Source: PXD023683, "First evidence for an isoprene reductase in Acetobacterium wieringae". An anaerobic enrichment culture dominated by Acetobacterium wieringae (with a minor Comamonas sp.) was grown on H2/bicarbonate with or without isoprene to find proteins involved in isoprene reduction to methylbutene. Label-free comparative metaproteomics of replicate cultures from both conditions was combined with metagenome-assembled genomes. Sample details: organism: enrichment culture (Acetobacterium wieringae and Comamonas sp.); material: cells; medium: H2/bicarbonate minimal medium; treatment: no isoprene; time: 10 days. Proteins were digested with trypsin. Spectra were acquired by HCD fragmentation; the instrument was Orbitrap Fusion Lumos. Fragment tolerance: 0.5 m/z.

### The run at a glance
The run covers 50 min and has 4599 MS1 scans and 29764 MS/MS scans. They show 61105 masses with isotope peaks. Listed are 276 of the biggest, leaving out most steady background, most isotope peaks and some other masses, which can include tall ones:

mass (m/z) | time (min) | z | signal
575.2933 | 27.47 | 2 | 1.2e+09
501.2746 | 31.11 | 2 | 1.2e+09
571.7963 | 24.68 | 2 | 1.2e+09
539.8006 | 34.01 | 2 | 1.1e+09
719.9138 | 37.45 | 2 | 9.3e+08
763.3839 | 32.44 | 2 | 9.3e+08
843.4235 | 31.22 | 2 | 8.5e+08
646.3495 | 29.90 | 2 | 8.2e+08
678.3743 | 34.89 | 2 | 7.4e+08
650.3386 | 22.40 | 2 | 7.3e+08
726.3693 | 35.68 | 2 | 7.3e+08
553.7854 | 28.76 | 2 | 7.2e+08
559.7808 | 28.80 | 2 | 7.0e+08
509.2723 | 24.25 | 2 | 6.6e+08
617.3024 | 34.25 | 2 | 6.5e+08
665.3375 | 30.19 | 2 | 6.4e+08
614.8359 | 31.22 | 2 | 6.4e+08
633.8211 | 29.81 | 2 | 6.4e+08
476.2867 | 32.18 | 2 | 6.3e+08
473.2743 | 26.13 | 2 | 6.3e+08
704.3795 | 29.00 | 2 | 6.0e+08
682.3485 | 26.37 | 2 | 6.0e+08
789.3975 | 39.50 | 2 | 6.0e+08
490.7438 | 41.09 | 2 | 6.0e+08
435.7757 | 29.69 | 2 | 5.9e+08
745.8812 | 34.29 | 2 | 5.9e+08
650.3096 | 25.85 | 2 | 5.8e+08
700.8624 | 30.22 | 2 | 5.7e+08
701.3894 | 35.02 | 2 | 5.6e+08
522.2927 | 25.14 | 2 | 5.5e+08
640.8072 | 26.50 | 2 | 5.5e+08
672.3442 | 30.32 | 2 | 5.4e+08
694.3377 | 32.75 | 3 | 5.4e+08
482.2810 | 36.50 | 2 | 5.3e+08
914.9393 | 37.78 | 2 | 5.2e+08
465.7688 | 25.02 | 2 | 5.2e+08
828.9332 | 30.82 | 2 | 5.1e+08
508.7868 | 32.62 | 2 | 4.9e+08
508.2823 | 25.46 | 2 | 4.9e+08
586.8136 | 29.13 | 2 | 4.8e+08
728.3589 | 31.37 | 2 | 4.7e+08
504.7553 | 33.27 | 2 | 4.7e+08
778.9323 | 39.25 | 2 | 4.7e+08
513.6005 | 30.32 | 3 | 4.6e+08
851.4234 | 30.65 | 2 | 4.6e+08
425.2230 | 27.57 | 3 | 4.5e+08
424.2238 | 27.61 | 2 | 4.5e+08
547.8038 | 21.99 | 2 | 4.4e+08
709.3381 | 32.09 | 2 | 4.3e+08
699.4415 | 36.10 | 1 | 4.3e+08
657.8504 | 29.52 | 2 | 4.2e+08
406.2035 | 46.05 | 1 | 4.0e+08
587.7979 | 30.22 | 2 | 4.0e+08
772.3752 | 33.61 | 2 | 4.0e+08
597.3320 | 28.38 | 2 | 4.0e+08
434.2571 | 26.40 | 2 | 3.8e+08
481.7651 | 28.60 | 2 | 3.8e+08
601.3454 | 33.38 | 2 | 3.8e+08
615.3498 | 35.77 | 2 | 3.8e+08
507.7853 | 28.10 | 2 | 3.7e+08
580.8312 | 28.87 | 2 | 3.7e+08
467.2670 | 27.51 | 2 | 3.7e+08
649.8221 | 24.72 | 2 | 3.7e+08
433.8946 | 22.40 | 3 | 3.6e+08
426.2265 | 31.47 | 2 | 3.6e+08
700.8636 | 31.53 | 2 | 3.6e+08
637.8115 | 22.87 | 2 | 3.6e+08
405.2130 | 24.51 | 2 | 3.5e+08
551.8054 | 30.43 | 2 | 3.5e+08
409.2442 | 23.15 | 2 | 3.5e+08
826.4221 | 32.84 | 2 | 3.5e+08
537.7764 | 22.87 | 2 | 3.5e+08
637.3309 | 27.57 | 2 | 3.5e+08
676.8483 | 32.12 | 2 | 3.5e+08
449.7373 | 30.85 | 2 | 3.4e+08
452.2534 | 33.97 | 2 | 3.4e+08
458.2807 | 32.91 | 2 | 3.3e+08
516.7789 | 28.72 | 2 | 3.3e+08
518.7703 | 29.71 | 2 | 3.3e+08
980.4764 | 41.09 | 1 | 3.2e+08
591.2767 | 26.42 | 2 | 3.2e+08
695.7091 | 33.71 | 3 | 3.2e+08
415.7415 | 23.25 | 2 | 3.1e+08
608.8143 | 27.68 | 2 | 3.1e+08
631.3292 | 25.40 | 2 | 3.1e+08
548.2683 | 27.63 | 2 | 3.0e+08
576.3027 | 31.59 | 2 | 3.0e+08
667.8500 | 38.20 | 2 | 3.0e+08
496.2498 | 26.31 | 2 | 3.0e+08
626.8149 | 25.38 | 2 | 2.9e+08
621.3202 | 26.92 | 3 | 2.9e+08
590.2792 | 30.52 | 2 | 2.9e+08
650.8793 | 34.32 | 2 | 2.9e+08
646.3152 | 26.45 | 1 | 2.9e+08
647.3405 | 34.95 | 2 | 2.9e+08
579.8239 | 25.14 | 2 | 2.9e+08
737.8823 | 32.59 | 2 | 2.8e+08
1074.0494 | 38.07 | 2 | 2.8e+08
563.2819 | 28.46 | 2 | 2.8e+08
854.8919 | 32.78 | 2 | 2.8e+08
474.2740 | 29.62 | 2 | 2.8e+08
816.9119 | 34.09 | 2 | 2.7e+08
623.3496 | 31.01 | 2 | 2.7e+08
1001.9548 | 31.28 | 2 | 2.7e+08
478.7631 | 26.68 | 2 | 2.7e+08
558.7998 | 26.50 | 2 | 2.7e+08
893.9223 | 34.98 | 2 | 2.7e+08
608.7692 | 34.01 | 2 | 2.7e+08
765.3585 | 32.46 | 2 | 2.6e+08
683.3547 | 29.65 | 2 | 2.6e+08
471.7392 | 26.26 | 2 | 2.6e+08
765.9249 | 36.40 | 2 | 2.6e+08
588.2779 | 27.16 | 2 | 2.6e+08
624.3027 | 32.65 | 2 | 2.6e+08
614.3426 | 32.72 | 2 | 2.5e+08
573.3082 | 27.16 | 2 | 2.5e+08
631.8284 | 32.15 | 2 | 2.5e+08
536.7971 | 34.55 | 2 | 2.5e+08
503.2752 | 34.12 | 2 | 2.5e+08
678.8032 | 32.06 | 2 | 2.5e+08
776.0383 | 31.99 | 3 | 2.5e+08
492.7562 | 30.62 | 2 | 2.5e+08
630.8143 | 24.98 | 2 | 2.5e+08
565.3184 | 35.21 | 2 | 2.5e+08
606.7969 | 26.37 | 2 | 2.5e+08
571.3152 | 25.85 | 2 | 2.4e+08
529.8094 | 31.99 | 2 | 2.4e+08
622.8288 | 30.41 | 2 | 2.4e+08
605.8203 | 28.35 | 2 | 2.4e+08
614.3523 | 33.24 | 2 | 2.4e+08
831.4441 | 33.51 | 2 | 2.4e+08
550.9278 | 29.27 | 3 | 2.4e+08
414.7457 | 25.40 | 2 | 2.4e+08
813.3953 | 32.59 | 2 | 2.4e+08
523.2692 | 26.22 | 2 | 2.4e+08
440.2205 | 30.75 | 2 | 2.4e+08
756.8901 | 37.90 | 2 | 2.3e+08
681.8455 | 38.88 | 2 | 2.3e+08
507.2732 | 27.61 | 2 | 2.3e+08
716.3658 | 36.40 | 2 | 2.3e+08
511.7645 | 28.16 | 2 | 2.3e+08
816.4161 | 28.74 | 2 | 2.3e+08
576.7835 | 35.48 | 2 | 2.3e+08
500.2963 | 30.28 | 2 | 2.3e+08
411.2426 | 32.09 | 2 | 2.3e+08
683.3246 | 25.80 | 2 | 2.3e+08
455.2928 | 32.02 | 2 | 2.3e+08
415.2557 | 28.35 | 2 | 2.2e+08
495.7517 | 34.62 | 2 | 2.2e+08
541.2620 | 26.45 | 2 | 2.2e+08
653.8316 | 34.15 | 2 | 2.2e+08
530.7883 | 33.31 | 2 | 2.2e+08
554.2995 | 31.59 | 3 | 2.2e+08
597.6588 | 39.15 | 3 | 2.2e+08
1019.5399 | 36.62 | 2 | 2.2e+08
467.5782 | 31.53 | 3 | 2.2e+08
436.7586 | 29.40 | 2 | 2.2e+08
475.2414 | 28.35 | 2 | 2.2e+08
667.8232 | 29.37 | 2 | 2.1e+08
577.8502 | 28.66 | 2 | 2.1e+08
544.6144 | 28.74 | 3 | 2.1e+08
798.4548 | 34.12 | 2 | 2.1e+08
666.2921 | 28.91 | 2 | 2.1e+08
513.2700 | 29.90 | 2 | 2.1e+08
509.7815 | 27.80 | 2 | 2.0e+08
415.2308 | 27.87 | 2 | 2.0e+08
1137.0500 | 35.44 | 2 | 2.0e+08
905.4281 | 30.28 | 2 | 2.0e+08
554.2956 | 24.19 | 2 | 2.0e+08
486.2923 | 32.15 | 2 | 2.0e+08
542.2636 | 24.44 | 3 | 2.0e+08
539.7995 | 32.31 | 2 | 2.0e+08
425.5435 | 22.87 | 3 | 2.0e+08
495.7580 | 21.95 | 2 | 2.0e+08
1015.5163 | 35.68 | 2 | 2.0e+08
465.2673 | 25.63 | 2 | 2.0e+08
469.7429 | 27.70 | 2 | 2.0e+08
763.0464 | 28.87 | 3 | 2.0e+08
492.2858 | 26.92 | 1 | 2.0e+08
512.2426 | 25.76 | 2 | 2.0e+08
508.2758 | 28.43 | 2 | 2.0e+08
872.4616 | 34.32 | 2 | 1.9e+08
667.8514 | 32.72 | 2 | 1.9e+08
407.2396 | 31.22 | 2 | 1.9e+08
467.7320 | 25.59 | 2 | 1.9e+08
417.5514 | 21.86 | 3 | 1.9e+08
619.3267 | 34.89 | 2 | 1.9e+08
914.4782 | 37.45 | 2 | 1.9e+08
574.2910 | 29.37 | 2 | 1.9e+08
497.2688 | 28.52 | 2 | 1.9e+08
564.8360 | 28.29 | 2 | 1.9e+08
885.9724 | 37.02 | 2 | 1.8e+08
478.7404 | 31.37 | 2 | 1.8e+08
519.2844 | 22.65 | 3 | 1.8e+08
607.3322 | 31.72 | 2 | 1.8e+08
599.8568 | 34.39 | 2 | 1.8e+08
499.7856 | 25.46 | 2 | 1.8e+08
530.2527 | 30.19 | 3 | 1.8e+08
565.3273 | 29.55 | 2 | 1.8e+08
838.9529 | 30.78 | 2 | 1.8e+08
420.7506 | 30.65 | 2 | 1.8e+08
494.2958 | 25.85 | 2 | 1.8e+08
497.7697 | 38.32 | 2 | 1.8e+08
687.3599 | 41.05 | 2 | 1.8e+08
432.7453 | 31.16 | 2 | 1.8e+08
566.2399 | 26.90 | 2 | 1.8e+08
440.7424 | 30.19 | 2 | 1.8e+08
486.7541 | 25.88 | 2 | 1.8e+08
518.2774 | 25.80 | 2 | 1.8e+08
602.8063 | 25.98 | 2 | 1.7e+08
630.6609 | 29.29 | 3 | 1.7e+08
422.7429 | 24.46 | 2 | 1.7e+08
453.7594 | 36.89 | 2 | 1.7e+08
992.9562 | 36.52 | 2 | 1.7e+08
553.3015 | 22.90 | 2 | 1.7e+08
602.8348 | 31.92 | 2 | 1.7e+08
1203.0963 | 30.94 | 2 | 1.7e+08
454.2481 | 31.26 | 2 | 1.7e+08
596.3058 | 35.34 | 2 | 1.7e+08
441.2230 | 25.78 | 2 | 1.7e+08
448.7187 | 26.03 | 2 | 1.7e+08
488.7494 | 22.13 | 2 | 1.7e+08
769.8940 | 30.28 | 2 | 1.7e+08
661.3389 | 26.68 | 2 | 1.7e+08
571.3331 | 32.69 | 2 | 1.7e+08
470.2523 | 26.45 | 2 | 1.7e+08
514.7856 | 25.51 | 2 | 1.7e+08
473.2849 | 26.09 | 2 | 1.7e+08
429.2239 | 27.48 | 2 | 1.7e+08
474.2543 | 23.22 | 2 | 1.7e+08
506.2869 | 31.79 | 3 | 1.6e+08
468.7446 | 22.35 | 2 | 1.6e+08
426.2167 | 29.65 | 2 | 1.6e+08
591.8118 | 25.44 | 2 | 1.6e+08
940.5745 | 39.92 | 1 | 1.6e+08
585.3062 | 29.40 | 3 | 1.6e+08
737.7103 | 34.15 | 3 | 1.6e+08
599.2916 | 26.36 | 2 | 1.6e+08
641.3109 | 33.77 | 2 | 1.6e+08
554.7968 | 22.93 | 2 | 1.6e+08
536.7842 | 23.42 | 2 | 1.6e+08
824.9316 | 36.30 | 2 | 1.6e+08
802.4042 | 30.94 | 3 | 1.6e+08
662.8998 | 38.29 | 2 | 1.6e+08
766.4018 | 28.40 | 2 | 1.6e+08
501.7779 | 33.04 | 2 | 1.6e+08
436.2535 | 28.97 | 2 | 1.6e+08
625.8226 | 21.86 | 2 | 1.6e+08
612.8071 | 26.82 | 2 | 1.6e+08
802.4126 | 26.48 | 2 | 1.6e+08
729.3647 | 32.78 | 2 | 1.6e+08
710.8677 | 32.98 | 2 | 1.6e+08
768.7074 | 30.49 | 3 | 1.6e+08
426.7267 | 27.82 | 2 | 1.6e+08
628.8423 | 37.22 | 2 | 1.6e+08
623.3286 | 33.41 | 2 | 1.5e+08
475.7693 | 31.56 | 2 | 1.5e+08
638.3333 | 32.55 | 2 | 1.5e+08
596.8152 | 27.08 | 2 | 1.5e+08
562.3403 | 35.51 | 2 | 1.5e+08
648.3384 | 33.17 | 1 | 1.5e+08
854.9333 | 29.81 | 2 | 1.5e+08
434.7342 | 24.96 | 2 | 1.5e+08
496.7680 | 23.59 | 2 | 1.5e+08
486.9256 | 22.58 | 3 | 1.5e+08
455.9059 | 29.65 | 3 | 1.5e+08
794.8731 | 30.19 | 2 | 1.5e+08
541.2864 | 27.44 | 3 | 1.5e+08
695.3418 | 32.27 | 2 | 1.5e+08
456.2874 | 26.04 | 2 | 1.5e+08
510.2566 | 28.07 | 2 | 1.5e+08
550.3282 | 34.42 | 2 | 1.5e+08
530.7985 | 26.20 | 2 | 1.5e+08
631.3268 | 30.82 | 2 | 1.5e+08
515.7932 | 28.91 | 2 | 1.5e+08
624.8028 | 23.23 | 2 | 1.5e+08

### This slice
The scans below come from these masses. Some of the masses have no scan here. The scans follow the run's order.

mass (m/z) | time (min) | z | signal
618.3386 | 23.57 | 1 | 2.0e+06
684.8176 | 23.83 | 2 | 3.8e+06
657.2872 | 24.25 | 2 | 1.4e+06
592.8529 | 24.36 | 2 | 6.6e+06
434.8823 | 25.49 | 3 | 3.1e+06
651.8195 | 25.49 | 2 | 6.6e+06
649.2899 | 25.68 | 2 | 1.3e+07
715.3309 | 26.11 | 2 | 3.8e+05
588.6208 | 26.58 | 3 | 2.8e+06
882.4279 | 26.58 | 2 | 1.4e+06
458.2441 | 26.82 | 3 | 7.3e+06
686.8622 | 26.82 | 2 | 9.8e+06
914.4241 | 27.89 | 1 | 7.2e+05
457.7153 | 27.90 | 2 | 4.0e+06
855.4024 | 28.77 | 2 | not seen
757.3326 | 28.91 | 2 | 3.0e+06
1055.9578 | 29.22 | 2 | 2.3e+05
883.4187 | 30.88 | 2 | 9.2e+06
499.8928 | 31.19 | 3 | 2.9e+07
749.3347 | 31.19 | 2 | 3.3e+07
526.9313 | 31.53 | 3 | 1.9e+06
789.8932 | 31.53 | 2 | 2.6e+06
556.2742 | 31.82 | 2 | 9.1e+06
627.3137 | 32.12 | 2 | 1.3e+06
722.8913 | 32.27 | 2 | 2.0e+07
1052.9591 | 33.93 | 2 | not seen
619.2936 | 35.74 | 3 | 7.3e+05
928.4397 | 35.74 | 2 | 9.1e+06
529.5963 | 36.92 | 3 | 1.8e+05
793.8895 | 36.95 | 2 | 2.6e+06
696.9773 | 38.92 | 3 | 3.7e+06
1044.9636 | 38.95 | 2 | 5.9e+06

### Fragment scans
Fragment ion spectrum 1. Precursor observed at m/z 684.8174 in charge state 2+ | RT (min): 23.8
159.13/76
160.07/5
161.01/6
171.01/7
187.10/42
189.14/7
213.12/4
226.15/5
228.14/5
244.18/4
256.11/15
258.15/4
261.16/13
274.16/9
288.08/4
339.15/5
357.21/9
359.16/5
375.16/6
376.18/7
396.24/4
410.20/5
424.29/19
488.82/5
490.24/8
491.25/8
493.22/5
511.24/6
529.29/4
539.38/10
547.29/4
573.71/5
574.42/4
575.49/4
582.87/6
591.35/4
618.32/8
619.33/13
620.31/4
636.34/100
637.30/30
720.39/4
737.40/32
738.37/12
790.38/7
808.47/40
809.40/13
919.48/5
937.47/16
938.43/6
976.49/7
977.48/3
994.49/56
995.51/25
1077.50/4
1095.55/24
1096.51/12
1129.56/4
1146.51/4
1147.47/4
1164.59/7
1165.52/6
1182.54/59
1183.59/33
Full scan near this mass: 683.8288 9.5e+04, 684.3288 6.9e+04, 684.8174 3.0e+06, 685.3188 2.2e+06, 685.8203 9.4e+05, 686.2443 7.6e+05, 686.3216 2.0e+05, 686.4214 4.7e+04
Proposed peptide: SVSTGEATPDYNK (confidence 0.99)
Peaks accounted for: y5 at 636.34, a2 at 159.13, y11 at 1182.54, y9 at 994.49, b2 at 187.10, y7 at 808.47, y11 isotope at 1183.59, y6 at 737.40, y5 isotope at 637.30, y9 isotope at 995.51, y10 at 1095.55, y3 at 424.29, y8 at 937.47, b3-H2O at 256.11, y2 at 261.16, y7 isotope at 809.40, y5-NH3 at 619.33, y6 isotope at 738.37, y10 isotope at 1096.51, y4 at 539.38, b4-H2O at 357.21, b3 at 274.16, y5-H2O at 618.32, y9-H2O at 976.49, y7-H2O at 790.38, y11-H2O at 1164.59, y8 isotope at 938.43, b4 at 375.16, y8-H2O at 919.48, y5-NH3 isotope at 620.31, y2-NH3 at 244.18, y6-NH3 at 720.39, y10-H2O at 1077.50

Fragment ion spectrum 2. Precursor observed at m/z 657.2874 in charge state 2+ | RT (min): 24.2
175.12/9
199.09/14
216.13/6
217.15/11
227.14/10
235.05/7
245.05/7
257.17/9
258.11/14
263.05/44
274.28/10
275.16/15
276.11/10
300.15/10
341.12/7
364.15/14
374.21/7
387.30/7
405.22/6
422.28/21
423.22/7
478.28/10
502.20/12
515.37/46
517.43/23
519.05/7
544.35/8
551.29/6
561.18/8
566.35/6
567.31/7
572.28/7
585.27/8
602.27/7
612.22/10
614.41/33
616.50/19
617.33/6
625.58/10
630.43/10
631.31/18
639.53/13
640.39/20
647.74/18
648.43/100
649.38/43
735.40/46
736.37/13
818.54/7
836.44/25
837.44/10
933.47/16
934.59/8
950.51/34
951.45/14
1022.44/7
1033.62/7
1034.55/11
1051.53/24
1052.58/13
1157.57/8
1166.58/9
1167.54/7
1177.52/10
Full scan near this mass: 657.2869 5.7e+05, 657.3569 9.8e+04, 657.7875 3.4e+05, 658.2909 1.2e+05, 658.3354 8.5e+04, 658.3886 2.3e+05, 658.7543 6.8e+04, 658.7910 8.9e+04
Proposed peptide: M[Oxidation]DTNTSPEFQK (confidence 0.99)
Peaks accounted for: y6 at 735.40, b2 at 263.05, y8 at 950.51, y7 at 836.44, y9 at 1051.53, y9-H2O^2+ at 517.43, y3 at 422.28, y5-NH3 at 631.31, y8-NH3 at 933.47, y2 at 275.16, y2-NH3 at 258.11, y8 isotope at 951.45, b3 at 364.15, y6 isotope at 736.37, y9 isotope at 1052.58, y9-NH3 at 1034.55, y7 isotope at 837.44, b4 at 478.28, y2-H2O at 257.17, y10 at 1166.58, y8-NH3 isotope at 934.59, b5-H2O at 561.18, y3 isotope at 423.22, b9-NH3 at 1022.44, y9-H2O at 1033.62, a2 at 235.05, y7-H2O at 818.54, b2-H2O at 245.05, y3-NH3 at 405.22, y4 at 551.29

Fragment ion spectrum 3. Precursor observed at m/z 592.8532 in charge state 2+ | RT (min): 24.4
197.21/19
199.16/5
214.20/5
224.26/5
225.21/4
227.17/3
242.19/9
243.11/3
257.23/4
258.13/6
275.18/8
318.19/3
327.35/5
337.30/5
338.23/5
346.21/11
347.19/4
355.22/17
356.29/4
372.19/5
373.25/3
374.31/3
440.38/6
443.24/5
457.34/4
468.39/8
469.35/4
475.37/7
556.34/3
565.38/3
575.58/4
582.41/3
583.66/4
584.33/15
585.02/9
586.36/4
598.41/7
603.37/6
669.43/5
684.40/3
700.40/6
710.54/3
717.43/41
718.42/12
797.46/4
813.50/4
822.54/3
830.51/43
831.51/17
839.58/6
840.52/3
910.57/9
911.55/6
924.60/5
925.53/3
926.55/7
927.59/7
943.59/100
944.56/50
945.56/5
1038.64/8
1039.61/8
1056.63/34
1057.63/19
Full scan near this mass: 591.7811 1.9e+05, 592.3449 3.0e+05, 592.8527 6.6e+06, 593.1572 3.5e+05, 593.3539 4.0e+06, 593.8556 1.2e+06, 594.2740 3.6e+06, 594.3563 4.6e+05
Proposed peptide: KILINQEAQK (confidence 0.99)
Peaks accounted for: y8 at 943.59, y8 isotope at 944.56, y7 at 830.51, y6 at 717.43, y9 at 1056.63, y9 isotope at 1057.63, b3 at 355.22, y7 isotope at 831.51, y6 isotope at 718.42, y3 at 346.21, b8 at 910.57, b2 at 242.19, b9 at 1038.64, y2 at 275.18, b4 at 468.39, y8-NH3 at 926.55, y4 at 475.37, y5 at 603.37, a4 at 440.38, y2-NH3 at 258.13, b7 at 839.58, b8 isotope at 911.55, y6-NH3 at 700.40, b3-NH3 at 338.23, a3 at 327.35, b2-H2O at 224.26, a2 at 214.20, b3-H2O at 337.30, y2-H2O at 257.23, y7-NH3 at 813.50, y5-NH3 at 586.36, b3 isotope at 356.29, y4-H2O at 457.34, b5 at 582.41, b7-NH3 at 822.54, b6 at 710.54, b7 isotope at 840.52, b5-NH3 at 565.38

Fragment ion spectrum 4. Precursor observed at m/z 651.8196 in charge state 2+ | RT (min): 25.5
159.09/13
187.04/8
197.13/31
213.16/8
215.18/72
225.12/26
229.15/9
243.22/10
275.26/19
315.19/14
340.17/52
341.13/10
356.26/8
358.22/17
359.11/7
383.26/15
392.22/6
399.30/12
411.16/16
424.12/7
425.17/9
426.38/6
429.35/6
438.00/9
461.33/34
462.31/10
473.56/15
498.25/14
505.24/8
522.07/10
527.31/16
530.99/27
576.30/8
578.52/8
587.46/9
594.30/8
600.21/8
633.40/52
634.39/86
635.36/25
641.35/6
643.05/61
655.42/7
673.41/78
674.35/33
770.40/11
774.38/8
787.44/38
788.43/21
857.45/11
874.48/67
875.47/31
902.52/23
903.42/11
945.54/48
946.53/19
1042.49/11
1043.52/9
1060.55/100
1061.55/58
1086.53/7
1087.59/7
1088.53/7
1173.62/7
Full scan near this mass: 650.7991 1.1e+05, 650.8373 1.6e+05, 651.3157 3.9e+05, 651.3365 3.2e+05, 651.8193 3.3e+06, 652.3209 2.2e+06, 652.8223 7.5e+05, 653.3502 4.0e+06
Proposed peptide: ELDASNPDWKK (confidence 0.99)
Peaks accounted for: y9 at 1060.55, y5 at 673.41, a2 at 215.18, y7 at 874.48, prec-H2O^2+ at 643.05, y9 isotope at 1061.55, b3-H2O at 340.17, y8 at 945.54, y6 at 787.44, y3 at 461.33, y5 isotope at 674.35, y7 isotope at 875.47, y9^2+ at 530.99, b2-H2O at 225.12, y6 isotope at 788.43, y8 isotope at 946.53, y2 at 275.26, b3 at 358.22, b4-H2O at 411.16, y8^2+ at 473.56, b5-H2O at 498.25, Imm-W at 159.09, y7-NH3 at 857.45, y6-NH3 at 770.40, y9-H2O at 1042.49, y3 isotope at 462.31, b2 at 243.22, y10^2+ at 587.46, y7^2+ at 438.00, y10-H2O^2+ at 578.52, y4 at 576.30, y5-H2O at 655.42, y10 at 1173.62

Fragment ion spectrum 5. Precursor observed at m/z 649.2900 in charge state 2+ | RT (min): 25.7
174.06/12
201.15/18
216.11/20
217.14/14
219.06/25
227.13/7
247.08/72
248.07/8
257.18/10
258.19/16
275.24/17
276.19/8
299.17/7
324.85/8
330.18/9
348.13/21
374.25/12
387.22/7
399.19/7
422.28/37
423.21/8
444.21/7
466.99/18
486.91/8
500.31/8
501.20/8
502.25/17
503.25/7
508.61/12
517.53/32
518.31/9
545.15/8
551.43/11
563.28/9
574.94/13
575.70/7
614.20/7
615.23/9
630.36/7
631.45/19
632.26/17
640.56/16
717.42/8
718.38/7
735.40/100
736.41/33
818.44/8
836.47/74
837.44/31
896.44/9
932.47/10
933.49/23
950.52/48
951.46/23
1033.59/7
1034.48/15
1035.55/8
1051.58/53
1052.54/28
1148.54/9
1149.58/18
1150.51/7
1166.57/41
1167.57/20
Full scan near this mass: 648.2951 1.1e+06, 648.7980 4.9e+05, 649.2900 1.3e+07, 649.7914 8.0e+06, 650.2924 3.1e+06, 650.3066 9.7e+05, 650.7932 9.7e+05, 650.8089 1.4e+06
Against scan 2, the neutral mass is about 15.99 Da lighter. Shared peaks include scan 2's y2, y3, y4, y6, y7, y8, y9 and y10. Moved by the same mass: scan 2's b2 to 247.08, b3 to 348.13.
Proposed peptide: MDTNTSPEFQK (confidence 0.99)
Peaks accounted for: y6 at 735.40, y7 at 836.47, b2 at 247.08, y9 at 1051.58, y8 at 950.52, y10 at 1166.57, y3 at 422.28, y6 isotope at 736.41, y9-H2O^2+ at 517.53, y7 isotope at 837.44, y9 isotope at 1052.54, a2 at 219.06, y8-NH3 at 933.49, y8 isotope at 951.46, b3 at 348.13, y10 isotope at 1167.57, y10-NH3 at 1149.58, y2 at 275.24, prec-H2O^2+ at 640.56, y2-NH3 at 258.19, y9-NH3 at 1034.48, y10-H2O^2+ at 574.94, y4 at 551.43, y2-H2O at 257.18, y8-H2O at 932.47, y10-H2O at 1148.54, b3-H2O at 330.18, b5 at 563.28, y7-H2O at 818.44, b5-H2O at 545.15, y5^2+ at 324.85, y9-NH3 isotope at 1035.55, y6-H2O at 717.42, y3 isotope at 423.21, y5-H2O at 630.36, y10-NH3 isotope at 1150.51, b4-H2O at 444.21, y9-H2O at 1033.59

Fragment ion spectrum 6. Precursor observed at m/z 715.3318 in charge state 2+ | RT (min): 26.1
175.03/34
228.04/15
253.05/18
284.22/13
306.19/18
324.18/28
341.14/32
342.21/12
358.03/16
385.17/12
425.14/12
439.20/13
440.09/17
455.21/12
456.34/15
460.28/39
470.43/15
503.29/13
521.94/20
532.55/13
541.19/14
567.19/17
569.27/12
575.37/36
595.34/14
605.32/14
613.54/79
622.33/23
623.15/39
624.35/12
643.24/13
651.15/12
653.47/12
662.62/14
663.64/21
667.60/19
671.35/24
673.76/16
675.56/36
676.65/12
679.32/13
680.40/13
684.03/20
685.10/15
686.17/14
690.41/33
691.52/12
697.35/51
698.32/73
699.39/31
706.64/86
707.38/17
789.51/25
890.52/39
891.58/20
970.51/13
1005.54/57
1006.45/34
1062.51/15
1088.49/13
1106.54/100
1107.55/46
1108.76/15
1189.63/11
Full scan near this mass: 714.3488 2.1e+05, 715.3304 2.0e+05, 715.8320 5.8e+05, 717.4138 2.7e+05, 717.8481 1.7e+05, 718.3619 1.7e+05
Proposed peptide: ADHTDTVDDLTAR (confidence 0.99)
Peaks accounted for: y10 at 1106.54, prec-H2O^2+ at 706.64, y9 at 1005.54, y10 isotope at 1107.55, y4 at 460.28, y8 at 890.52, y5 at 575.37, y1 at 175.03, y9 isotope at 1006.45, y6 at 690.41, b3 at 324.18, y7 at 789.51, y11^2+ at 622.33, y8 isotope at 891.58, b3-H2O at 306.19, y9^2+ at 503.29, b9 at 970.51, y6 isotope at 691.52, b4 at 425.14

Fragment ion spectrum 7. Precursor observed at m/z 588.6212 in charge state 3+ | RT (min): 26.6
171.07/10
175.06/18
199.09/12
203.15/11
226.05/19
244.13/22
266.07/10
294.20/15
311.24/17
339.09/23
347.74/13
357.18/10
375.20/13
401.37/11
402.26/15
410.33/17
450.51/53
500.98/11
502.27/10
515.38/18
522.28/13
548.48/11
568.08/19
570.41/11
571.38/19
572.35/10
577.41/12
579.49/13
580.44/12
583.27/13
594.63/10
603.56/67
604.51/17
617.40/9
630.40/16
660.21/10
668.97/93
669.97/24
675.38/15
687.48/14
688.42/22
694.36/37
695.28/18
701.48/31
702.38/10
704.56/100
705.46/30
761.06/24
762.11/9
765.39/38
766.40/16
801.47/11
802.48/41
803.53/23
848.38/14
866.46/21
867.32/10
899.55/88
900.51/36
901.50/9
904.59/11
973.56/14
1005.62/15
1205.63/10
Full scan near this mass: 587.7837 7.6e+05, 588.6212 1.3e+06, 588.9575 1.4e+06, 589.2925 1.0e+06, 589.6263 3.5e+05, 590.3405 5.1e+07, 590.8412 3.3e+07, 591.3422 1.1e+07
Proposed peptide: ENIAMAETTKAEEAQK (confidence 0.99)
Peaks accounted for: y13^2+ at 704.56, y12^2+ at 668.97, y11^2+ at 603.56, y14^2+ at 761.06, b3-H2O at 339.09, b2 at 244.13, b2-H2O at 226.05, y10^2+ at 568.08, b6 at 630.40, y7^2+ at 402.26, y9 at 1005.62, y6 at 675.38, y8 at 904.59, b3 at 357.18, y11 at 1205.63

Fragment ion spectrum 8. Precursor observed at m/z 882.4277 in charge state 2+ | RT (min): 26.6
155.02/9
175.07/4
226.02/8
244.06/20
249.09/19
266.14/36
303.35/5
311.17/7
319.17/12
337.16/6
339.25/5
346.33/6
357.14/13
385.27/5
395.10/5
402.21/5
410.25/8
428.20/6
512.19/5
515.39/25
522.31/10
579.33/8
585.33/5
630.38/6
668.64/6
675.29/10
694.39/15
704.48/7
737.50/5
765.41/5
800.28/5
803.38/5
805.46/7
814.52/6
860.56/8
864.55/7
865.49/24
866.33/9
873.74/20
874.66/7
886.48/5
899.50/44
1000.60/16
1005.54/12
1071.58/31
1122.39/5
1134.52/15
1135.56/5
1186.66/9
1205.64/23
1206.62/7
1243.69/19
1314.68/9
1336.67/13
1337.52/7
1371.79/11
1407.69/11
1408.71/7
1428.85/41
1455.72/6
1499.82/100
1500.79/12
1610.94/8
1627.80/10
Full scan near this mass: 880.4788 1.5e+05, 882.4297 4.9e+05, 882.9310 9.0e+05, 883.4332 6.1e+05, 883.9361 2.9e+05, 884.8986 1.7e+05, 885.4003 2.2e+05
Same neutral mass as scan 7, at another charge and at about the same time. The peaks in common include scan 7's b2, b3, b6, y6, y9, y11 and y13^2+.
Proposed peptide: ENIAMAETTKAEEAQK (confidence 0.99)
Peaks accounted for: b10-H2O at 1071.58, y11 at 1205.64, b2 at 244.06, prec-H2O^2+ at 873.74, y10 at 1134.52, b3 at 357.14, y12 at 1336.67, y9 at 1005.54, y13 at 1407.69, y6 at 675.29, b4-H2O at 410.25, b8 at 860.56, b2-H2O at 226.02, y11 isotope at 1206.62, y12 isotope at 1337.52, y13 isotope at 1408.71, y13^2+ at 704.48, b4 at 428.20, b6 at 630.38, y3 at 346.33, y10 isotope at 1135.56, y8-H2O at 886.48, y7 at 803.38, b3-H2O at 339.25

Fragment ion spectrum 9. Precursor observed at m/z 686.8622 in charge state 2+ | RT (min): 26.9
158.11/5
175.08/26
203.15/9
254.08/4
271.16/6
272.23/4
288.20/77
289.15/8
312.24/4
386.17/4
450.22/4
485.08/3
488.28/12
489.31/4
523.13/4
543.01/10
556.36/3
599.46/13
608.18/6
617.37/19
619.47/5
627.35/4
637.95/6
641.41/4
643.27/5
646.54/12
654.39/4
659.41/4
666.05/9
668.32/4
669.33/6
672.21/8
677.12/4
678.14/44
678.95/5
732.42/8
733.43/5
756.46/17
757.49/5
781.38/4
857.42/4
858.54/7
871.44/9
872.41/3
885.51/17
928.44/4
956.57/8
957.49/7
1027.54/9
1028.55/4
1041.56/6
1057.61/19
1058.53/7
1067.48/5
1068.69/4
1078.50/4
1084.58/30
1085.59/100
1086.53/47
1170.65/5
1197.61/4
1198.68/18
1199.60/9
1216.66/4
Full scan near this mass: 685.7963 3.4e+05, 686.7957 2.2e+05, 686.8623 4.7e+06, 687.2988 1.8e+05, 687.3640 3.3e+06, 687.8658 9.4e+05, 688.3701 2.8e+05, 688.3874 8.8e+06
Proposed peptide: ASLGGVRDEAEIR (confidence 0.99)
Peaks accounted for: b11 at 1085.59, y2 at 288.20, b11 isotope at 1086.53, prec-H2O^2+ at 678.14, y10-NH3 at 1084.58, y1 at 175.08, y5 at 617.37, a11 at 1057.61, b12 at 1198.68, b9 at 885.51, b8 at 756.46, y4 at 488.28, b12 isotope at 1199.60, y9-NH3 at 1027.54, y7-NH3 at 871.44, b10 at 956.57, y6 at 732.42, y2-NH3 at 271.16, b8 isotope at 757.49, y1-NH3 at 158.11, a12 at 1170.65, b11-H2O at 1067.48, y6 isotope at 733.43, y9-NH3 isotope at 1028.55, b7 at 641.41, y11-NH3 at 1197.61, b5 at 386.17, y4 isotope at 489.31, b3 at 272.23, y7-NH3 isotope at 872.41

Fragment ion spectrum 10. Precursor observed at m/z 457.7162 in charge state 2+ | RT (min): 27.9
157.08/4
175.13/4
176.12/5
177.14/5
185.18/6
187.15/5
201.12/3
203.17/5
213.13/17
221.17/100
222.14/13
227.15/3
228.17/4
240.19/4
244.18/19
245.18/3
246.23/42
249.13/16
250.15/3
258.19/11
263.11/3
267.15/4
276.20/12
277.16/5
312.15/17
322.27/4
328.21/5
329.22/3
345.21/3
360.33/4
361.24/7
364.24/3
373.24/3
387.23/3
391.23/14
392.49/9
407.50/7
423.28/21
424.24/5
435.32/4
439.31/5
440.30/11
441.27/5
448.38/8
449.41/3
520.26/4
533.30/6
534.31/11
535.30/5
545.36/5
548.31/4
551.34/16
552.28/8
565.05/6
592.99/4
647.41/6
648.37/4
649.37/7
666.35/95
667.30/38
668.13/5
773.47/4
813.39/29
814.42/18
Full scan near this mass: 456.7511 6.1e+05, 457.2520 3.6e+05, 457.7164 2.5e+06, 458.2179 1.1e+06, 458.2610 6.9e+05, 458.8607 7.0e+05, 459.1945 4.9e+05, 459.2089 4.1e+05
Proposed peptide: TFDQFEK (confidence 0.85)
Peaks accounted for: a2 at 221.17, y5 at 666.35, y5 isotope at 667.30, y6 at 813.39, y3 at 423.28, y6 isotope at 814.42, b2 at 249.13, y4 at 551.34, y2 at 276.20, y2-H2O at 258.19, y4-NH3 at 534.31, y5-NH3 at 649.37, y4-H2O at 533.30, y3 isotope at 424.24, y4-NH3 isotope at 535.30, b3 at 364.24

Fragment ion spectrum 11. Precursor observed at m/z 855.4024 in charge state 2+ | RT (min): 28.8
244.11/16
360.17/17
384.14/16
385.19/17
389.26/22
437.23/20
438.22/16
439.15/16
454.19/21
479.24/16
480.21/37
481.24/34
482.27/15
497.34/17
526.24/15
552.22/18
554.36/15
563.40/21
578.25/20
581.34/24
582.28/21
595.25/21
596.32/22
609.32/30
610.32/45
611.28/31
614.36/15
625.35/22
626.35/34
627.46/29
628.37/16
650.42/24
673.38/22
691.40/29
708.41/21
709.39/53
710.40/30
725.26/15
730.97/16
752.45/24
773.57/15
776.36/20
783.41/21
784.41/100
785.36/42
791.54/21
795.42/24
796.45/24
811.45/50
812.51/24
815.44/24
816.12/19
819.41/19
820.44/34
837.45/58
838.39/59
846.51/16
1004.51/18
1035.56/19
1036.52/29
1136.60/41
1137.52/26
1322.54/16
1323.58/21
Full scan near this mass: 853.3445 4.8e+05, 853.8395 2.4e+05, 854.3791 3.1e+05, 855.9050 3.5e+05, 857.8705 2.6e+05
Proposed peptide: GVSGSWTNTEQSSLEK (confidence 0.80)
Peaks accounted for: y10 at 1136.60, y7 at 820.44, y6 at 691.40, y10 isotope at 1137.52, y6-H2O at 673.38, y3 at 389.26, y5 at 563.40, y9 at 1035.56, a5 at 360.17, y11 at 1322.54, b3 at 244.11, prec-H2O^2+ at 846.51

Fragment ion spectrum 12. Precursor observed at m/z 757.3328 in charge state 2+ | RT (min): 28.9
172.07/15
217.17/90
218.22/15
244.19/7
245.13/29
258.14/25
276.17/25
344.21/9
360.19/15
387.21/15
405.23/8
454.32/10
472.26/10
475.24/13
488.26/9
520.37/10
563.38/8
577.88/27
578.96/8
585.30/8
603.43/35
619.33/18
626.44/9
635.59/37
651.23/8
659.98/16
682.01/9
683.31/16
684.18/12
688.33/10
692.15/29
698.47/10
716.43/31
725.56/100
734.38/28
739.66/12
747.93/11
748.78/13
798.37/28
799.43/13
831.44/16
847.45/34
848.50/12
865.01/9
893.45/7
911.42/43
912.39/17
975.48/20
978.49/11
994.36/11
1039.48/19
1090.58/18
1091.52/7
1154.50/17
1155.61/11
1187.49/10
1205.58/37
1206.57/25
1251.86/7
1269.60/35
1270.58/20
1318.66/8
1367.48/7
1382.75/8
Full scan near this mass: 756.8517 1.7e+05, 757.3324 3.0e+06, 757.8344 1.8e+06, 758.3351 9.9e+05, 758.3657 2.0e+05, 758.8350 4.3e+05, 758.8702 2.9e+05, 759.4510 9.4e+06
Proposed peptide: MLDDKLDM[Oxidation]MEEK (confidence 0.75); or MLDDKLDMM[Oxidation]EEK (confidence 0.25)
These differ only in where the modification sits.
Peaks accounted for, taking the likeliest candidate: a2 at 217.17, y7 at 911.42, y10^2+ at 635.59, y10 at 1269.60, b5 at 603.43, b6 at 716.43, b2 at 245.13, y6 at 798.37, y9^2+ at 577.88, y2 at 276.17, y2-H2O at 258.14, y10 isotope at 1270.58, y8 at 1039.48, y9 at 1154.50, y7 isotope at 912.39, b7 at 831.44, y5 at 683.31, y3-H2O at 387.21, b3 at 360.19, y6 isotope at 799.43, b4 at 475.24, b8 at 978.49, y9 isotope at 1155.61, y8^2+ at 520.37, b6-H2O at 698.47, b5-H2O at 585.30, y3 at 405.23, y11 at 1382.75, y7-H2O at 893.45, b11 at 1367.48

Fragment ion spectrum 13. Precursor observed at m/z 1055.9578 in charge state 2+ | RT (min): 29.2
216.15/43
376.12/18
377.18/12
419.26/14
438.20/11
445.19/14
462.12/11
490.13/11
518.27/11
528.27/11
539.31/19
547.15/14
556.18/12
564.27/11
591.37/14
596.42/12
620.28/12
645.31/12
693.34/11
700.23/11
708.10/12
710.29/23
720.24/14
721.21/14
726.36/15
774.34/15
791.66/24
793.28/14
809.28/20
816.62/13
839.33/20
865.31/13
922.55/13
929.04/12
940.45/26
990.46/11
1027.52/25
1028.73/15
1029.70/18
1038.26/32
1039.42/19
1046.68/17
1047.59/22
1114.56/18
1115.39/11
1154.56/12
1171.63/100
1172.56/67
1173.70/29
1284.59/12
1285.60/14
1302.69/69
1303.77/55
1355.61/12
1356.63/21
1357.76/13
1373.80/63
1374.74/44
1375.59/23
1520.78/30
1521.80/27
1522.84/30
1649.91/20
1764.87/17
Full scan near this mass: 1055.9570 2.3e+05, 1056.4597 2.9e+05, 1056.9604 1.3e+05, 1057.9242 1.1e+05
Proposed peptide: TNMDEFAMGSSTENSAYKK (confidence 0.99)
Peaks accounted for: y11 at 1171.63, y12 at 1302.69, y11 isotope at 1172.56, y13 at 1373.80, y12 isotope at 1303.77, y13 isotope at 1374.74, b2 at 216.15, y14 at 1520.78, y14 isotope at 1521.80, b8 or y8 at 940.45, y9 at 1027.52, y6 or a6 at 710.29, y13-NH3 at 1356.63, b7 at 809.28, y15 at 1649.91, y7 at 839.33, y10 at 1114.56, y16 at 1764.87, b6-H2O at 720.24, y12-NH3 at 1285.60, b4-NH3 at 445.19, b5 at 591.37, y15-H2O^2+ at 816.62, b8-H2O or y8-H2O at 922.55, y13-NH3 isotope at 1357.76, y5 at 596.42, b11-NH3 or y11-NH3 at 1154.56, y13-H2O at 1355.61, y12-H2O at 1284.59, b4 at 462.12, y6-NH3 at 693.34, y3 at 438.20, y10 isotope at 1115.39

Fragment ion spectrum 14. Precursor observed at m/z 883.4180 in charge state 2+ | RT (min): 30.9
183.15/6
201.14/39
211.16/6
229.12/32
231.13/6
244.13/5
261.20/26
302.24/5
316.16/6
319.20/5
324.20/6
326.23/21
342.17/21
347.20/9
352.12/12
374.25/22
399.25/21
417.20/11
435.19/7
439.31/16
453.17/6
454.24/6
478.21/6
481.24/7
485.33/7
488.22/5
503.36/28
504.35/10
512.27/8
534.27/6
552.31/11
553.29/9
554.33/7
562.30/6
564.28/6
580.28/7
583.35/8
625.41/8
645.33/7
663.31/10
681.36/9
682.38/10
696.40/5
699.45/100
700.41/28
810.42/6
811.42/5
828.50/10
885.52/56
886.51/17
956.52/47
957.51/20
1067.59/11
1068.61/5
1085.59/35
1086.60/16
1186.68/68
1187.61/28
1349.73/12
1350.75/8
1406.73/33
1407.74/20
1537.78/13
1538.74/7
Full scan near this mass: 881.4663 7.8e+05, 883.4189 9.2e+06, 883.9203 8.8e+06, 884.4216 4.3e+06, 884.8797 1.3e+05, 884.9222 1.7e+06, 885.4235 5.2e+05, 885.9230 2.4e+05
Proposed peptide: EVMGYTEAGEPVEINK (confidence 0.99)
Peaks accounted for: y6 at 699.45, y11 at 1186.68, y8 at 885.52, y9 at 956.52, a2 at 201.14, y10 at 1085.59, y13 at 1406.73, b2 at 229.12, y4 at 503.36, y6 isotope at 700.41, y11 isotope at 1187.61, y2 at 261.20, y3 at 374.25, b3-H2O at 342.17, b4-H2O at 399.25, y13 isotope at 1407.74, y9 isotope at 957.51, y8 isotope at 886.51, y10 isotope at 1086.60, y14 at 1537.78, y12 at 1349.73, y10-H2O or b10 at 1067.59, a5 at 552.31, b4 at 417.20, y6-NH3 at 682.38, y7 at 828.50, y4 isotope at 504.35, b6-H2O at 663.31, b6 at 681.36, y12 isotope at 1350.75, b5 at 580.28, y4-H2O at 485.33, y14 isotope at 1538.74, b5-H2O at 562.30, b2-H2O at 211.16, b7 at 810.42, y2-NH3 at 244.13

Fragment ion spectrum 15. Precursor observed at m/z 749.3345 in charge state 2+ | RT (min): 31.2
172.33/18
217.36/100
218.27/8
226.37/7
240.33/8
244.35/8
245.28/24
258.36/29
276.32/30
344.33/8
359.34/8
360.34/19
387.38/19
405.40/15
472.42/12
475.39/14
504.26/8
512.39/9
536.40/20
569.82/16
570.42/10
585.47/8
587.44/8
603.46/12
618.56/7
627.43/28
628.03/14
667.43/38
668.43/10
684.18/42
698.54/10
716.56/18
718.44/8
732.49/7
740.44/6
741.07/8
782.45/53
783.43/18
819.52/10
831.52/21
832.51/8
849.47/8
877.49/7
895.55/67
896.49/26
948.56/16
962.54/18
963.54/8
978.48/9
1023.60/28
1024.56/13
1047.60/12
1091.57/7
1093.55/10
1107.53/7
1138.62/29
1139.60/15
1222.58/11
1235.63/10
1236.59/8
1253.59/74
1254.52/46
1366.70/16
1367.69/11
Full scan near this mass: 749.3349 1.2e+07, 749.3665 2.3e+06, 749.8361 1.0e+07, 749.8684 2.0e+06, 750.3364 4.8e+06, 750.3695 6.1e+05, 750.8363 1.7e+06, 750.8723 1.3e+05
Proposed peptide: MLDDKLDMMEEK (confidence 0.99)
Peaks accounted for: a2 at 217.36, y10 at 1253.59, y7 at 895.55, y6 at 782.45, y10 isotope at 1254.52, y11^2+ at 684.18, y5 at 667.43, y2 at 276.32, y2-H2O at 258.36, y9 at 1138.62, y8 at 1023.60, y10^2+ at 627.43, y7 isotope at 896.49, b2 at 245.28, b7 at 831.52, y4 at 536.40, b3 at 360.34, y3-H2O at 387.38, y6 isotope at 783.43, b6 at 716.56, b8 at 962.54, y9^2+ at 569.82, y11 at 1366.70, y9 isotope at 1139.60, y3 at 405.40, b4 at 475.39, y8 isotope at 1024.56, b5 at 603.46, y11 isotope at 1367.69, b10 at 1222.58, b6-H2O at 698.54, y10-H2O at 1235.63, y5 isotope at 668.43, b9 at 1093.55, y8^2+ at 512.39, b8 isotope at 963.54, b7 isotope at 832.51, b5-H2O at 585.47, y7-H2O at 877.49, y10-H2O^2+ at 618.56, prec-H2O^2+ at 740.44

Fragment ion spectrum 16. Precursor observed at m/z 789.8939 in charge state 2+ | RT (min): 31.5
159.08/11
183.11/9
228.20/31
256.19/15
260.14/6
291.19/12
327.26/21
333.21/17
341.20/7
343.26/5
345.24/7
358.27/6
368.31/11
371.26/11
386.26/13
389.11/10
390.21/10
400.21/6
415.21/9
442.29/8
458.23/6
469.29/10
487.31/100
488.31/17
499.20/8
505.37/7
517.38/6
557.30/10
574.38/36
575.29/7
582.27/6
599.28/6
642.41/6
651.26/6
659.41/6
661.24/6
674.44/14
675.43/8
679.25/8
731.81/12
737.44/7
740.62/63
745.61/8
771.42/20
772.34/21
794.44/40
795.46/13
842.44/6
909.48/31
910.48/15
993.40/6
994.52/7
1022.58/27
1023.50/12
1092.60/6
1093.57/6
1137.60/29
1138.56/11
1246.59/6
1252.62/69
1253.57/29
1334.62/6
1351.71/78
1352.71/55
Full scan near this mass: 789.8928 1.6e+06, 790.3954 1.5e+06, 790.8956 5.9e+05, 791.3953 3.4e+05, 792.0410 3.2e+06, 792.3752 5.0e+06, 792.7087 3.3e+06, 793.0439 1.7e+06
Proposed peptide: VKVDDLDGYSPGWK (confidence 0.99)
Peaks accounted for: y4 at 487.31, y12 at 1351.71, y11 at 1252.62, y13^2+ at 740.62, y12 isotope at 1352.71, y7 at 794.44, y5 at 574.38, b2 at 228.20, y8 at 909.48, y10 at 1137.60, y11 isotope at 1253.57, y9 at 1022.58, b3 at 327.26, y2 at 333.21, y4 isotope at 488.31, y8 isotope at 910.48, y7 isotope at 795.46, y9 isotope at 1023.50, Imm-W at 159.08, y10 isotope at 1138.56, y3 at 390.21, y4-H2O at 469.29, b5 or y5-NH3 at 557.30, b4 at 442.29, y6 at 737.44, y5 isotope at 575.29, y12-NH3 at 1334.62, b10 at 1092.60, b12 at 1246.59, b8 at 842.44, a6 at 642.41

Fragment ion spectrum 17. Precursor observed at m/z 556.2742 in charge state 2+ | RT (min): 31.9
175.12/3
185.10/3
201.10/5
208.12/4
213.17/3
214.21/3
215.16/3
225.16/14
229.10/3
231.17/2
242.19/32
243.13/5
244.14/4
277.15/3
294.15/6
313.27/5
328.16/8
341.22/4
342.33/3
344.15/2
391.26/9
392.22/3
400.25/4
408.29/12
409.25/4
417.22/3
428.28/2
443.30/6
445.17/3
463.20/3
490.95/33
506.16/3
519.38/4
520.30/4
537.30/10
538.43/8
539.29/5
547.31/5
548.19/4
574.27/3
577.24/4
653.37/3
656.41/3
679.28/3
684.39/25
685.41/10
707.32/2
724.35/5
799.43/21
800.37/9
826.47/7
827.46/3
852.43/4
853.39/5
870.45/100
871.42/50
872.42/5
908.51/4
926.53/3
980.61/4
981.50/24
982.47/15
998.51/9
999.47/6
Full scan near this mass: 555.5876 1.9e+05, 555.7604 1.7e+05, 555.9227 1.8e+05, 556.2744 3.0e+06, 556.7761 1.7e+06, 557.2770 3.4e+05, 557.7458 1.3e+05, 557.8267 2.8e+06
Proposed peptide: LQADFENFK (confidence 0.99)
Peaks accounted for: y7 at 870.45, y7 isotope at 871.42, y8-H2O^2+ at 490.95, b2 at 242.19, y5 at 684.39, y8-NH3 at 981.50, y6 at 799.43, y8-NH3 isotope at 982.47, b2-NH3 at 225.16, y3 at 408.29, y4 at 537.30, y5 isotope at 685.41, y8 at 998.51, y3-NH3 or y6-H2O^2+ at 391.26, y2 at 294.15, y8 isotope at 999.47, y7-NH3 at 853.39, b3 at 313.27, y4-H2O at 519.38, y7-H2O at 852.43, y3 isotope at 409.25, a2 at 214.21, b4 at 428.28

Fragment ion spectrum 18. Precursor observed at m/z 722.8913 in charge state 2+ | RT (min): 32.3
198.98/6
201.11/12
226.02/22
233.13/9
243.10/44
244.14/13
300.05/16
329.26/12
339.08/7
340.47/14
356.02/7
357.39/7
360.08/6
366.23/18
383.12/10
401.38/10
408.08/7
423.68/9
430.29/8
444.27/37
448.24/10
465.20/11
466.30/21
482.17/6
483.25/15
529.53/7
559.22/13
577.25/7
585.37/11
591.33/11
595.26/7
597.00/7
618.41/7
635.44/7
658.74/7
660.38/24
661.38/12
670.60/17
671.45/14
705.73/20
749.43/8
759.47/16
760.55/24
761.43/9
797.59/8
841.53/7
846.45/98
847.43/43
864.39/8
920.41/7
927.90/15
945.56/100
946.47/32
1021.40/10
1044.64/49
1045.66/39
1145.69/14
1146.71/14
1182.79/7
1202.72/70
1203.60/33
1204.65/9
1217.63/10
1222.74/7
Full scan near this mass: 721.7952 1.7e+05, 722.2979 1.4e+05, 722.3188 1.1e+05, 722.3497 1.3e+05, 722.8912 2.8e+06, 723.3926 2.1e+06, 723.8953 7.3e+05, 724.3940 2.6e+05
Proposed peptide: NQGTVVSVTDGIVR (confidence 0.99)
Peaks accounted for: y9 at 945.56, y8 at 846.45, y12 at 1202.72, y10 at 1044.64, b2 at 243.10, y8 isotope at 847.43, y10 isotope at 1045.66, y4 at 444.27, y12 isotope at 1203.60, y9 isotope at 946.47, y6 at 660.38, b2-NH3 at 226.02, b3 at 300.05, y7 at 759.47, b5-NH3 at 483.25, y11 at 1145.69, y5 at 559.22, y6 isotope at 661.38, b4-H2O at 383.12, y8^2+ at 423.68, b5-H2O at 482.17

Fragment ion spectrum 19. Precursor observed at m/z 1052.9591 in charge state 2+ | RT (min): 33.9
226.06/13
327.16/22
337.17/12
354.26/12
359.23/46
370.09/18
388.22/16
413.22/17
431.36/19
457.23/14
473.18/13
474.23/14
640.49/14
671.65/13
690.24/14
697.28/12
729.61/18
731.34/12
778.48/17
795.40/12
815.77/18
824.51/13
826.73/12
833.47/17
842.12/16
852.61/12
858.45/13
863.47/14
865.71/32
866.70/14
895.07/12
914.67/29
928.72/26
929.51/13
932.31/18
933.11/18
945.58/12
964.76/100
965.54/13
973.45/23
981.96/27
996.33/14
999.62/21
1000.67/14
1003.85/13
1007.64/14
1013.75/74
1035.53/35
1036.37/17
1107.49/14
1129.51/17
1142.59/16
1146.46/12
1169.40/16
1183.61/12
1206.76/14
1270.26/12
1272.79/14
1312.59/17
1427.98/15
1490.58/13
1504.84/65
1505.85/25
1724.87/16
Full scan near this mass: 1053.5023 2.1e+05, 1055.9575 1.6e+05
Proposed peptide: TIQTDEM[Oxidation]QEAFDSFEAAR (confidence 0.90)
Peaks accounted for: y9 at 1013.75, y10 at 1142.59, b10-NH3 at 1146.46, y7 at 795.40

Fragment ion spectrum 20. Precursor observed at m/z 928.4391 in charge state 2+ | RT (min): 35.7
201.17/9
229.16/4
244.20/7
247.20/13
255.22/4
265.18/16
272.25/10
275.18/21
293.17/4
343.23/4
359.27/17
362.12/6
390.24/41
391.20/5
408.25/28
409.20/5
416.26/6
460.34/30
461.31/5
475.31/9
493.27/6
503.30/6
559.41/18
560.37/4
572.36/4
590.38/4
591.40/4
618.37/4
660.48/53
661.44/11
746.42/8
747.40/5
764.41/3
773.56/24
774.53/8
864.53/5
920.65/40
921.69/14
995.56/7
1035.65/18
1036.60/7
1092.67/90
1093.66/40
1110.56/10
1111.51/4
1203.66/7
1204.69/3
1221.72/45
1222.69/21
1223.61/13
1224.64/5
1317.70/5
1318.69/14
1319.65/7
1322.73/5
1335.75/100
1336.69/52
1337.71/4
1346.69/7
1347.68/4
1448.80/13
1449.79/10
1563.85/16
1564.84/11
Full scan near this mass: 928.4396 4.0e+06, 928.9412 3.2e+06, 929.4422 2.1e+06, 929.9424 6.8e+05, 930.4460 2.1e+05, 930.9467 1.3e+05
Proposed peptide: EYDINEGDFITVTSPR (confidence 0.99)
Peaks accounted for: y12 at 1335.75, y10 at 1092.67, y6 at 660.48, y12 isotope at 1336.69, y11 at 1221.72, b3-H2O at 390.24, y8 at 920.65, y10 isotope at 1093.66, y4 at 460.34, b3 at 408.25, y7 at 773.56, b2-H2O at 275.18, y11 isotope at 1222.69, y5 at 559.41, y9 at 1035.65, y3 at 359.27, y14 at 1563.85, a2 at 265.18, y8 isotope at 921.69, y12-NH3 at 1318.69, y13 at 1448.80, y6 isotope at 661.44, y14 isotope at 1564.84, y2 at 272.25, y13 isotope at 1449.79, b6-H2O at 746.42, y7 isotope at 774.53, y9 isotope at 1036.60, y12-NH3 isotope at 1319.65, y11-H2O at 1203.66, b4-H2O at 503.30, a4 at 493.27, y12-H2O at 1317.70, b3 isotope at 409.20, y4 isotope at 461.31, y2-NH3 at 255.22, b5-NH3 at 618.37, y5 isotope at 560.37, b2 at 293.17, b6 at 764.41

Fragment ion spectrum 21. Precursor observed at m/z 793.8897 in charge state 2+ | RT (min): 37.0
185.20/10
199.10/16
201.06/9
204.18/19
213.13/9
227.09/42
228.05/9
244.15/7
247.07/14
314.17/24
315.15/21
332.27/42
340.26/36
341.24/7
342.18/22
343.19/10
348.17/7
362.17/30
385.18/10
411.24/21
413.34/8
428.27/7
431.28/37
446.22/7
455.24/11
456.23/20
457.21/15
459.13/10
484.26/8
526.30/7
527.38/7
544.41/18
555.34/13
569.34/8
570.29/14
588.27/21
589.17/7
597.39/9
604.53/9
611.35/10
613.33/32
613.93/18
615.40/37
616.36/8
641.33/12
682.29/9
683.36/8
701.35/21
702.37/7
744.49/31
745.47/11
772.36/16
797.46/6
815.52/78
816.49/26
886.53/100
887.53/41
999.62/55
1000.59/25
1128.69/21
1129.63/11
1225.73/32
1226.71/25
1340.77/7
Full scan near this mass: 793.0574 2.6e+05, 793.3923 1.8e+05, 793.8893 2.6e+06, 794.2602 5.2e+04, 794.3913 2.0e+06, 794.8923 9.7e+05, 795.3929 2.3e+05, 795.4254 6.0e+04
Proposed peptide: MDDPELAAEALVQGK (confidence 0.99)
Peaks accounted for: y9 at 886.53, y8 at 815.52, y10 at 999.62, y3 at 332.27, y9 isotope at 887.53, y4 at 431.28, y6 at 615.40, y12^2+ at 613.33, y12 at 1225.73, y7 at 744.49, b3 at 362.17, y8 isotope at 816.49, y10 isotope at 1000.59, y12 isotope at 1226.71, y3-H2O at 314.17, b5 at 588.27, y11 at 1128.69, b6 at 701.35, y2 at 204.18, y5 at 544.41, b7 at 772.36, b2 at 247.07, b5-H2O at 570.29, y7 isotope at 745.47, y11 isotope at 1129.63, b4 at 459.13, y12-H2O^2+ at 604.53, y6-H2O at 597.39, y4-H2O at 413.34, y6 isotope at 616.36, b6 isotope at 702.37, b5 isotope at 589.17, y5-NH3 at 527.38, y13 at 1340.77, y5-H2O at 526.30, y8-H2O at 797.46

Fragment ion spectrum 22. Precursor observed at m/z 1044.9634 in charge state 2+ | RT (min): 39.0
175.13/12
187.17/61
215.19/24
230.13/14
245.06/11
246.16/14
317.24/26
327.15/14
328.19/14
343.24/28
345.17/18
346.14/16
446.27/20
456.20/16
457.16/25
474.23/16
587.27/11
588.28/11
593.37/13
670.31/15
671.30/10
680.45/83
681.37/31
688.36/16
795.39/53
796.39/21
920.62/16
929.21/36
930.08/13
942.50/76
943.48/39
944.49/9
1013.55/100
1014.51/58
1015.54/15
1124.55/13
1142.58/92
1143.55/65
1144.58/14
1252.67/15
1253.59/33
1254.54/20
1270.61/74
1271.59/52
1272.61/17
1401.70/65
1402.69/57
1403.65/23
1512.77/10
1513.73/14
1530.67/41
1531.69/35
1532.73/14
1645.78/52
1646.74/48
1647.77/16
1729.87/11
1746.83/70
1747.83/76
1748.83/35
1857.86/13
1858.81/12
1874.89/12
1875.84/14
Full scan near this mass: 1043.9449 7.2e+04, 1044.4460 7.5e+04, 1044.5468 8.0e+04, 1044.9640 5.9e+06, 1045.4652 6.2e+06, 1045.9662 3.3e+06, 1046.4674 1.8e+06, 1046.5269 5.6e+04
Against scan 19, the neutral mass is about 15.99 Da lighter. The peaks in common include that scan's y7, y9 and y10.
Proposed peptide: TIQTDEMQEAFDSFEAAR (confidence 0.99)
Peaks accounted for: y9 at 1013.55, y10 at 1142.58, y6 at 680.45, y8 at 942.50, y15 isotope at 1747.83, y11 at 1270.61, y15 at 1746.83, y10 isotope at 1143.55, y12 at 1401.70, a2 at 187.17, y9 isotope at 1014.51, y12 isotope at 1402.69, y7 at 795.39, y14 at 1645.78, y11 isotope at 1271.59, y14 isotope at 1646.74, y13 at 1530.67, y8 isotope at 943.48, y13 isotope at 1531.69, y11-NH3 at 1253.59, y6 isotope at 681.37, b3 at 343.24, y3 at 317.24, b2 at 215.19, y7 isotope at 796.39, y4 at 446.27, y11-NH3 isotope at 1254.54, b6 at 688.36, y11-H2O at 1252.67, b6-H2O at 670.31, y16 isotope at 1875.84, y13-NH3 at 1513.73, y2 at 246.16, y5 at 593.37, y10-H2O at 1124.55, y16-NH3 at 1857.86, y16 at 1874.89, y1 at 175.13, y16-NH3 isotope at 1858.81, y13-H2O at 1512.77

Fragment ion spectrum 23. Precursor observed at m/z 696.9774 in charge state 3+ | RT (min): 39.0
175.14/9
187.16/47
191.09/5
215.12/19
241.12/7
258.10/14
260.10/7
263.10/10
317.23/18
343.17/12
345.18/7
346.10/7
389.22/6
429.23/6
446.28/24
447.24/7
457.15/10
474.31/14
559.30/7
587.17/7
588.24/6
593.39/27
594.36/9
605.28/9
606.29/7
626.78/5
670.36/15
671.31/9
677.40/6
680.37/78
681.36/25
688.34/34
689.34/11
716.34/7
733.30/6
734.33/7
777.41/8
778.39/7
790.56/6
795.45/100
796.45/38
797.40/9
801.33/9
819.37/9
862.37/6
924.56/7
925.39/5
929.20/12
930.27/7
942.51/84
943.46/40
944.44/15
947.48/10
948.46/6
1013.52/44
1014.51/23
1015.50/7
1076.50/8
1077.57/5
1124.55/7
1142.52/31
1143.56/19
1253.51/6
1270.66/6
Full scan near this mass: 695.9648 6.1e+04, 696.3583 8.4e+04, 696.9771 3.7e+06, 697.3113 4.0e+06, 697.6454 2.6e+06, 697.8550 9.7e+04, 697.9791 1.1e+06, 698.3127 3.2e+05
Same neutral mass as scan 22, at another charge and at about the same time. The peaks in common include scan 22's y4, y5, y6, y7, y8, y9, y10 and y11.
Proposed peptide: TIQTDEMQEAFDSFEAAR (confidence 0.99)
Peaks accounted for: y7 at 795.45, y8 at 942.51, y6 at 680.37, a2 at 187.16, y9 at 1013.52, y8 isotope at 943.46, y7 isotope at 796.45, b6 at 688.34, y10 at 1142.52, y5 at 593.39, y6 isotope at 681.36, y4 at 446.28, y9 isotope at 1014.51, y10 isotope at 1143.56, b2 at 215.12, y3 at 317.23, b6-H2O at 670.36, b8^2+ at 474.31, b3 at 343.17, b6 isotope at 689.34, b8 at 947.48, b7 at 819.37, y5 isotope at 594.36, b7-H2O at 801.33, y1 at 175.14, y7-H2O at 777.41, b9 at 1076.50, b5 at 559.30, y4 isotope at 447.24, y10-H2O at 1124.55, y11 at 1270.66, y4-NH3 at 429.23, b8 isotope at 948.46, b9 isotope at 1077.57, y11-H2O^2+ at 626.78

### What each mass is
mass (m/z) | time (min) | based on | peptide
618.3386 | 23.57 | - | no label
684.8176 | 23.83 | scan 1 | SVSTGEATPDYNK
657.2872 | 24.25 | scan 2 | M[Oxidation]DTNTSPEFQK
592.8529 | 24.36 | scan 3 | KILINQEAQK
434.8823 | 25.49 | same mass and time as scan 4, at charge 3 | ELDASNPDWKK
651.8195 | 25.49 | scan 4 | ELDASNPDWKK
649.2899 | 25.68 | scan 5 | MDTNTSPEFQK
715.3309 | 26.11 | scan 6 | ADHTDTVDDLTAR
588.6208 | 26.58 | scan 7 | ENIAMAETTKAEEAQK
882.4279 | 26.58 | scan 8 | ENIAMAETTKAEEAQK
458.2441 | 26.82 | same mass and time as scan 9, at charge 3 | ASLGGVRDEAEIR
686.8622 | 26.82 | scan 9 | ASLGGVRDEAEIR
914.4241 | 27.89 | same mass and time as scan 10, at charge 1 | TFDQFEK
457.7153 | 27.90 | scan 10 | TFDQFEK
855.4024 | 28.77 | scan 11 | GVSGSWTNTEQSSLEK (uncertain)
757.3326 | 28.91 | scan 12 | MLDDKLDM[Oxidation]MEEK (site uncertain)
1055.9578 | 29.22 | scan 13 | TNMDEFAMGSSTENSAYKK
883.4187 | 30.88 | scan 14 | EVMGYTEAGEPVEINK
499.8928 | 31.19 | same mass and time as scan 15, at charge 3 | MLDDKLDMMEEK
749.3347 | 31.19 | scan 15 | MLDDKLDMMEEK
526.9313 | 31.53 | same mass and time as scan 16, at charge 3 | VKVDDLDGYSPGWK
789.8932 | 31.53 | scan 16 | VKVDDLDGYSPGWK
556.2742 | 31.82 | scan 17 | LQADFENFK
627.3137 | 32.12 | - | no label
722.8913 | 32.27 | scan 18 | NQGTVVSVTDGIVR
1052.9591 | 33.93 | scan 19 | TIQTDEM[Oxidation]QEAFDSFEAAR
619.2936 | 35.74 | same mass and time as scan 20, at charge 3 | EYDINEGDFITVTSPR
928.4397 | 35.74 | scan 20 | EYDINEGDFITVTSPR
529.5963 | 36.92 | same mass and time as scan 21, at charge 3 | MDDPELAAEALVQGK
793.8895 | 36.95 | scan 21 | MDDPELAAEALVQGK
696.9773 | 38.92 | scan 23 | TIQTDEMQEAFDSFEAAR
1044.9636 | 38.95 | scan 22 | TIQTDEMQEAFDSFEAAR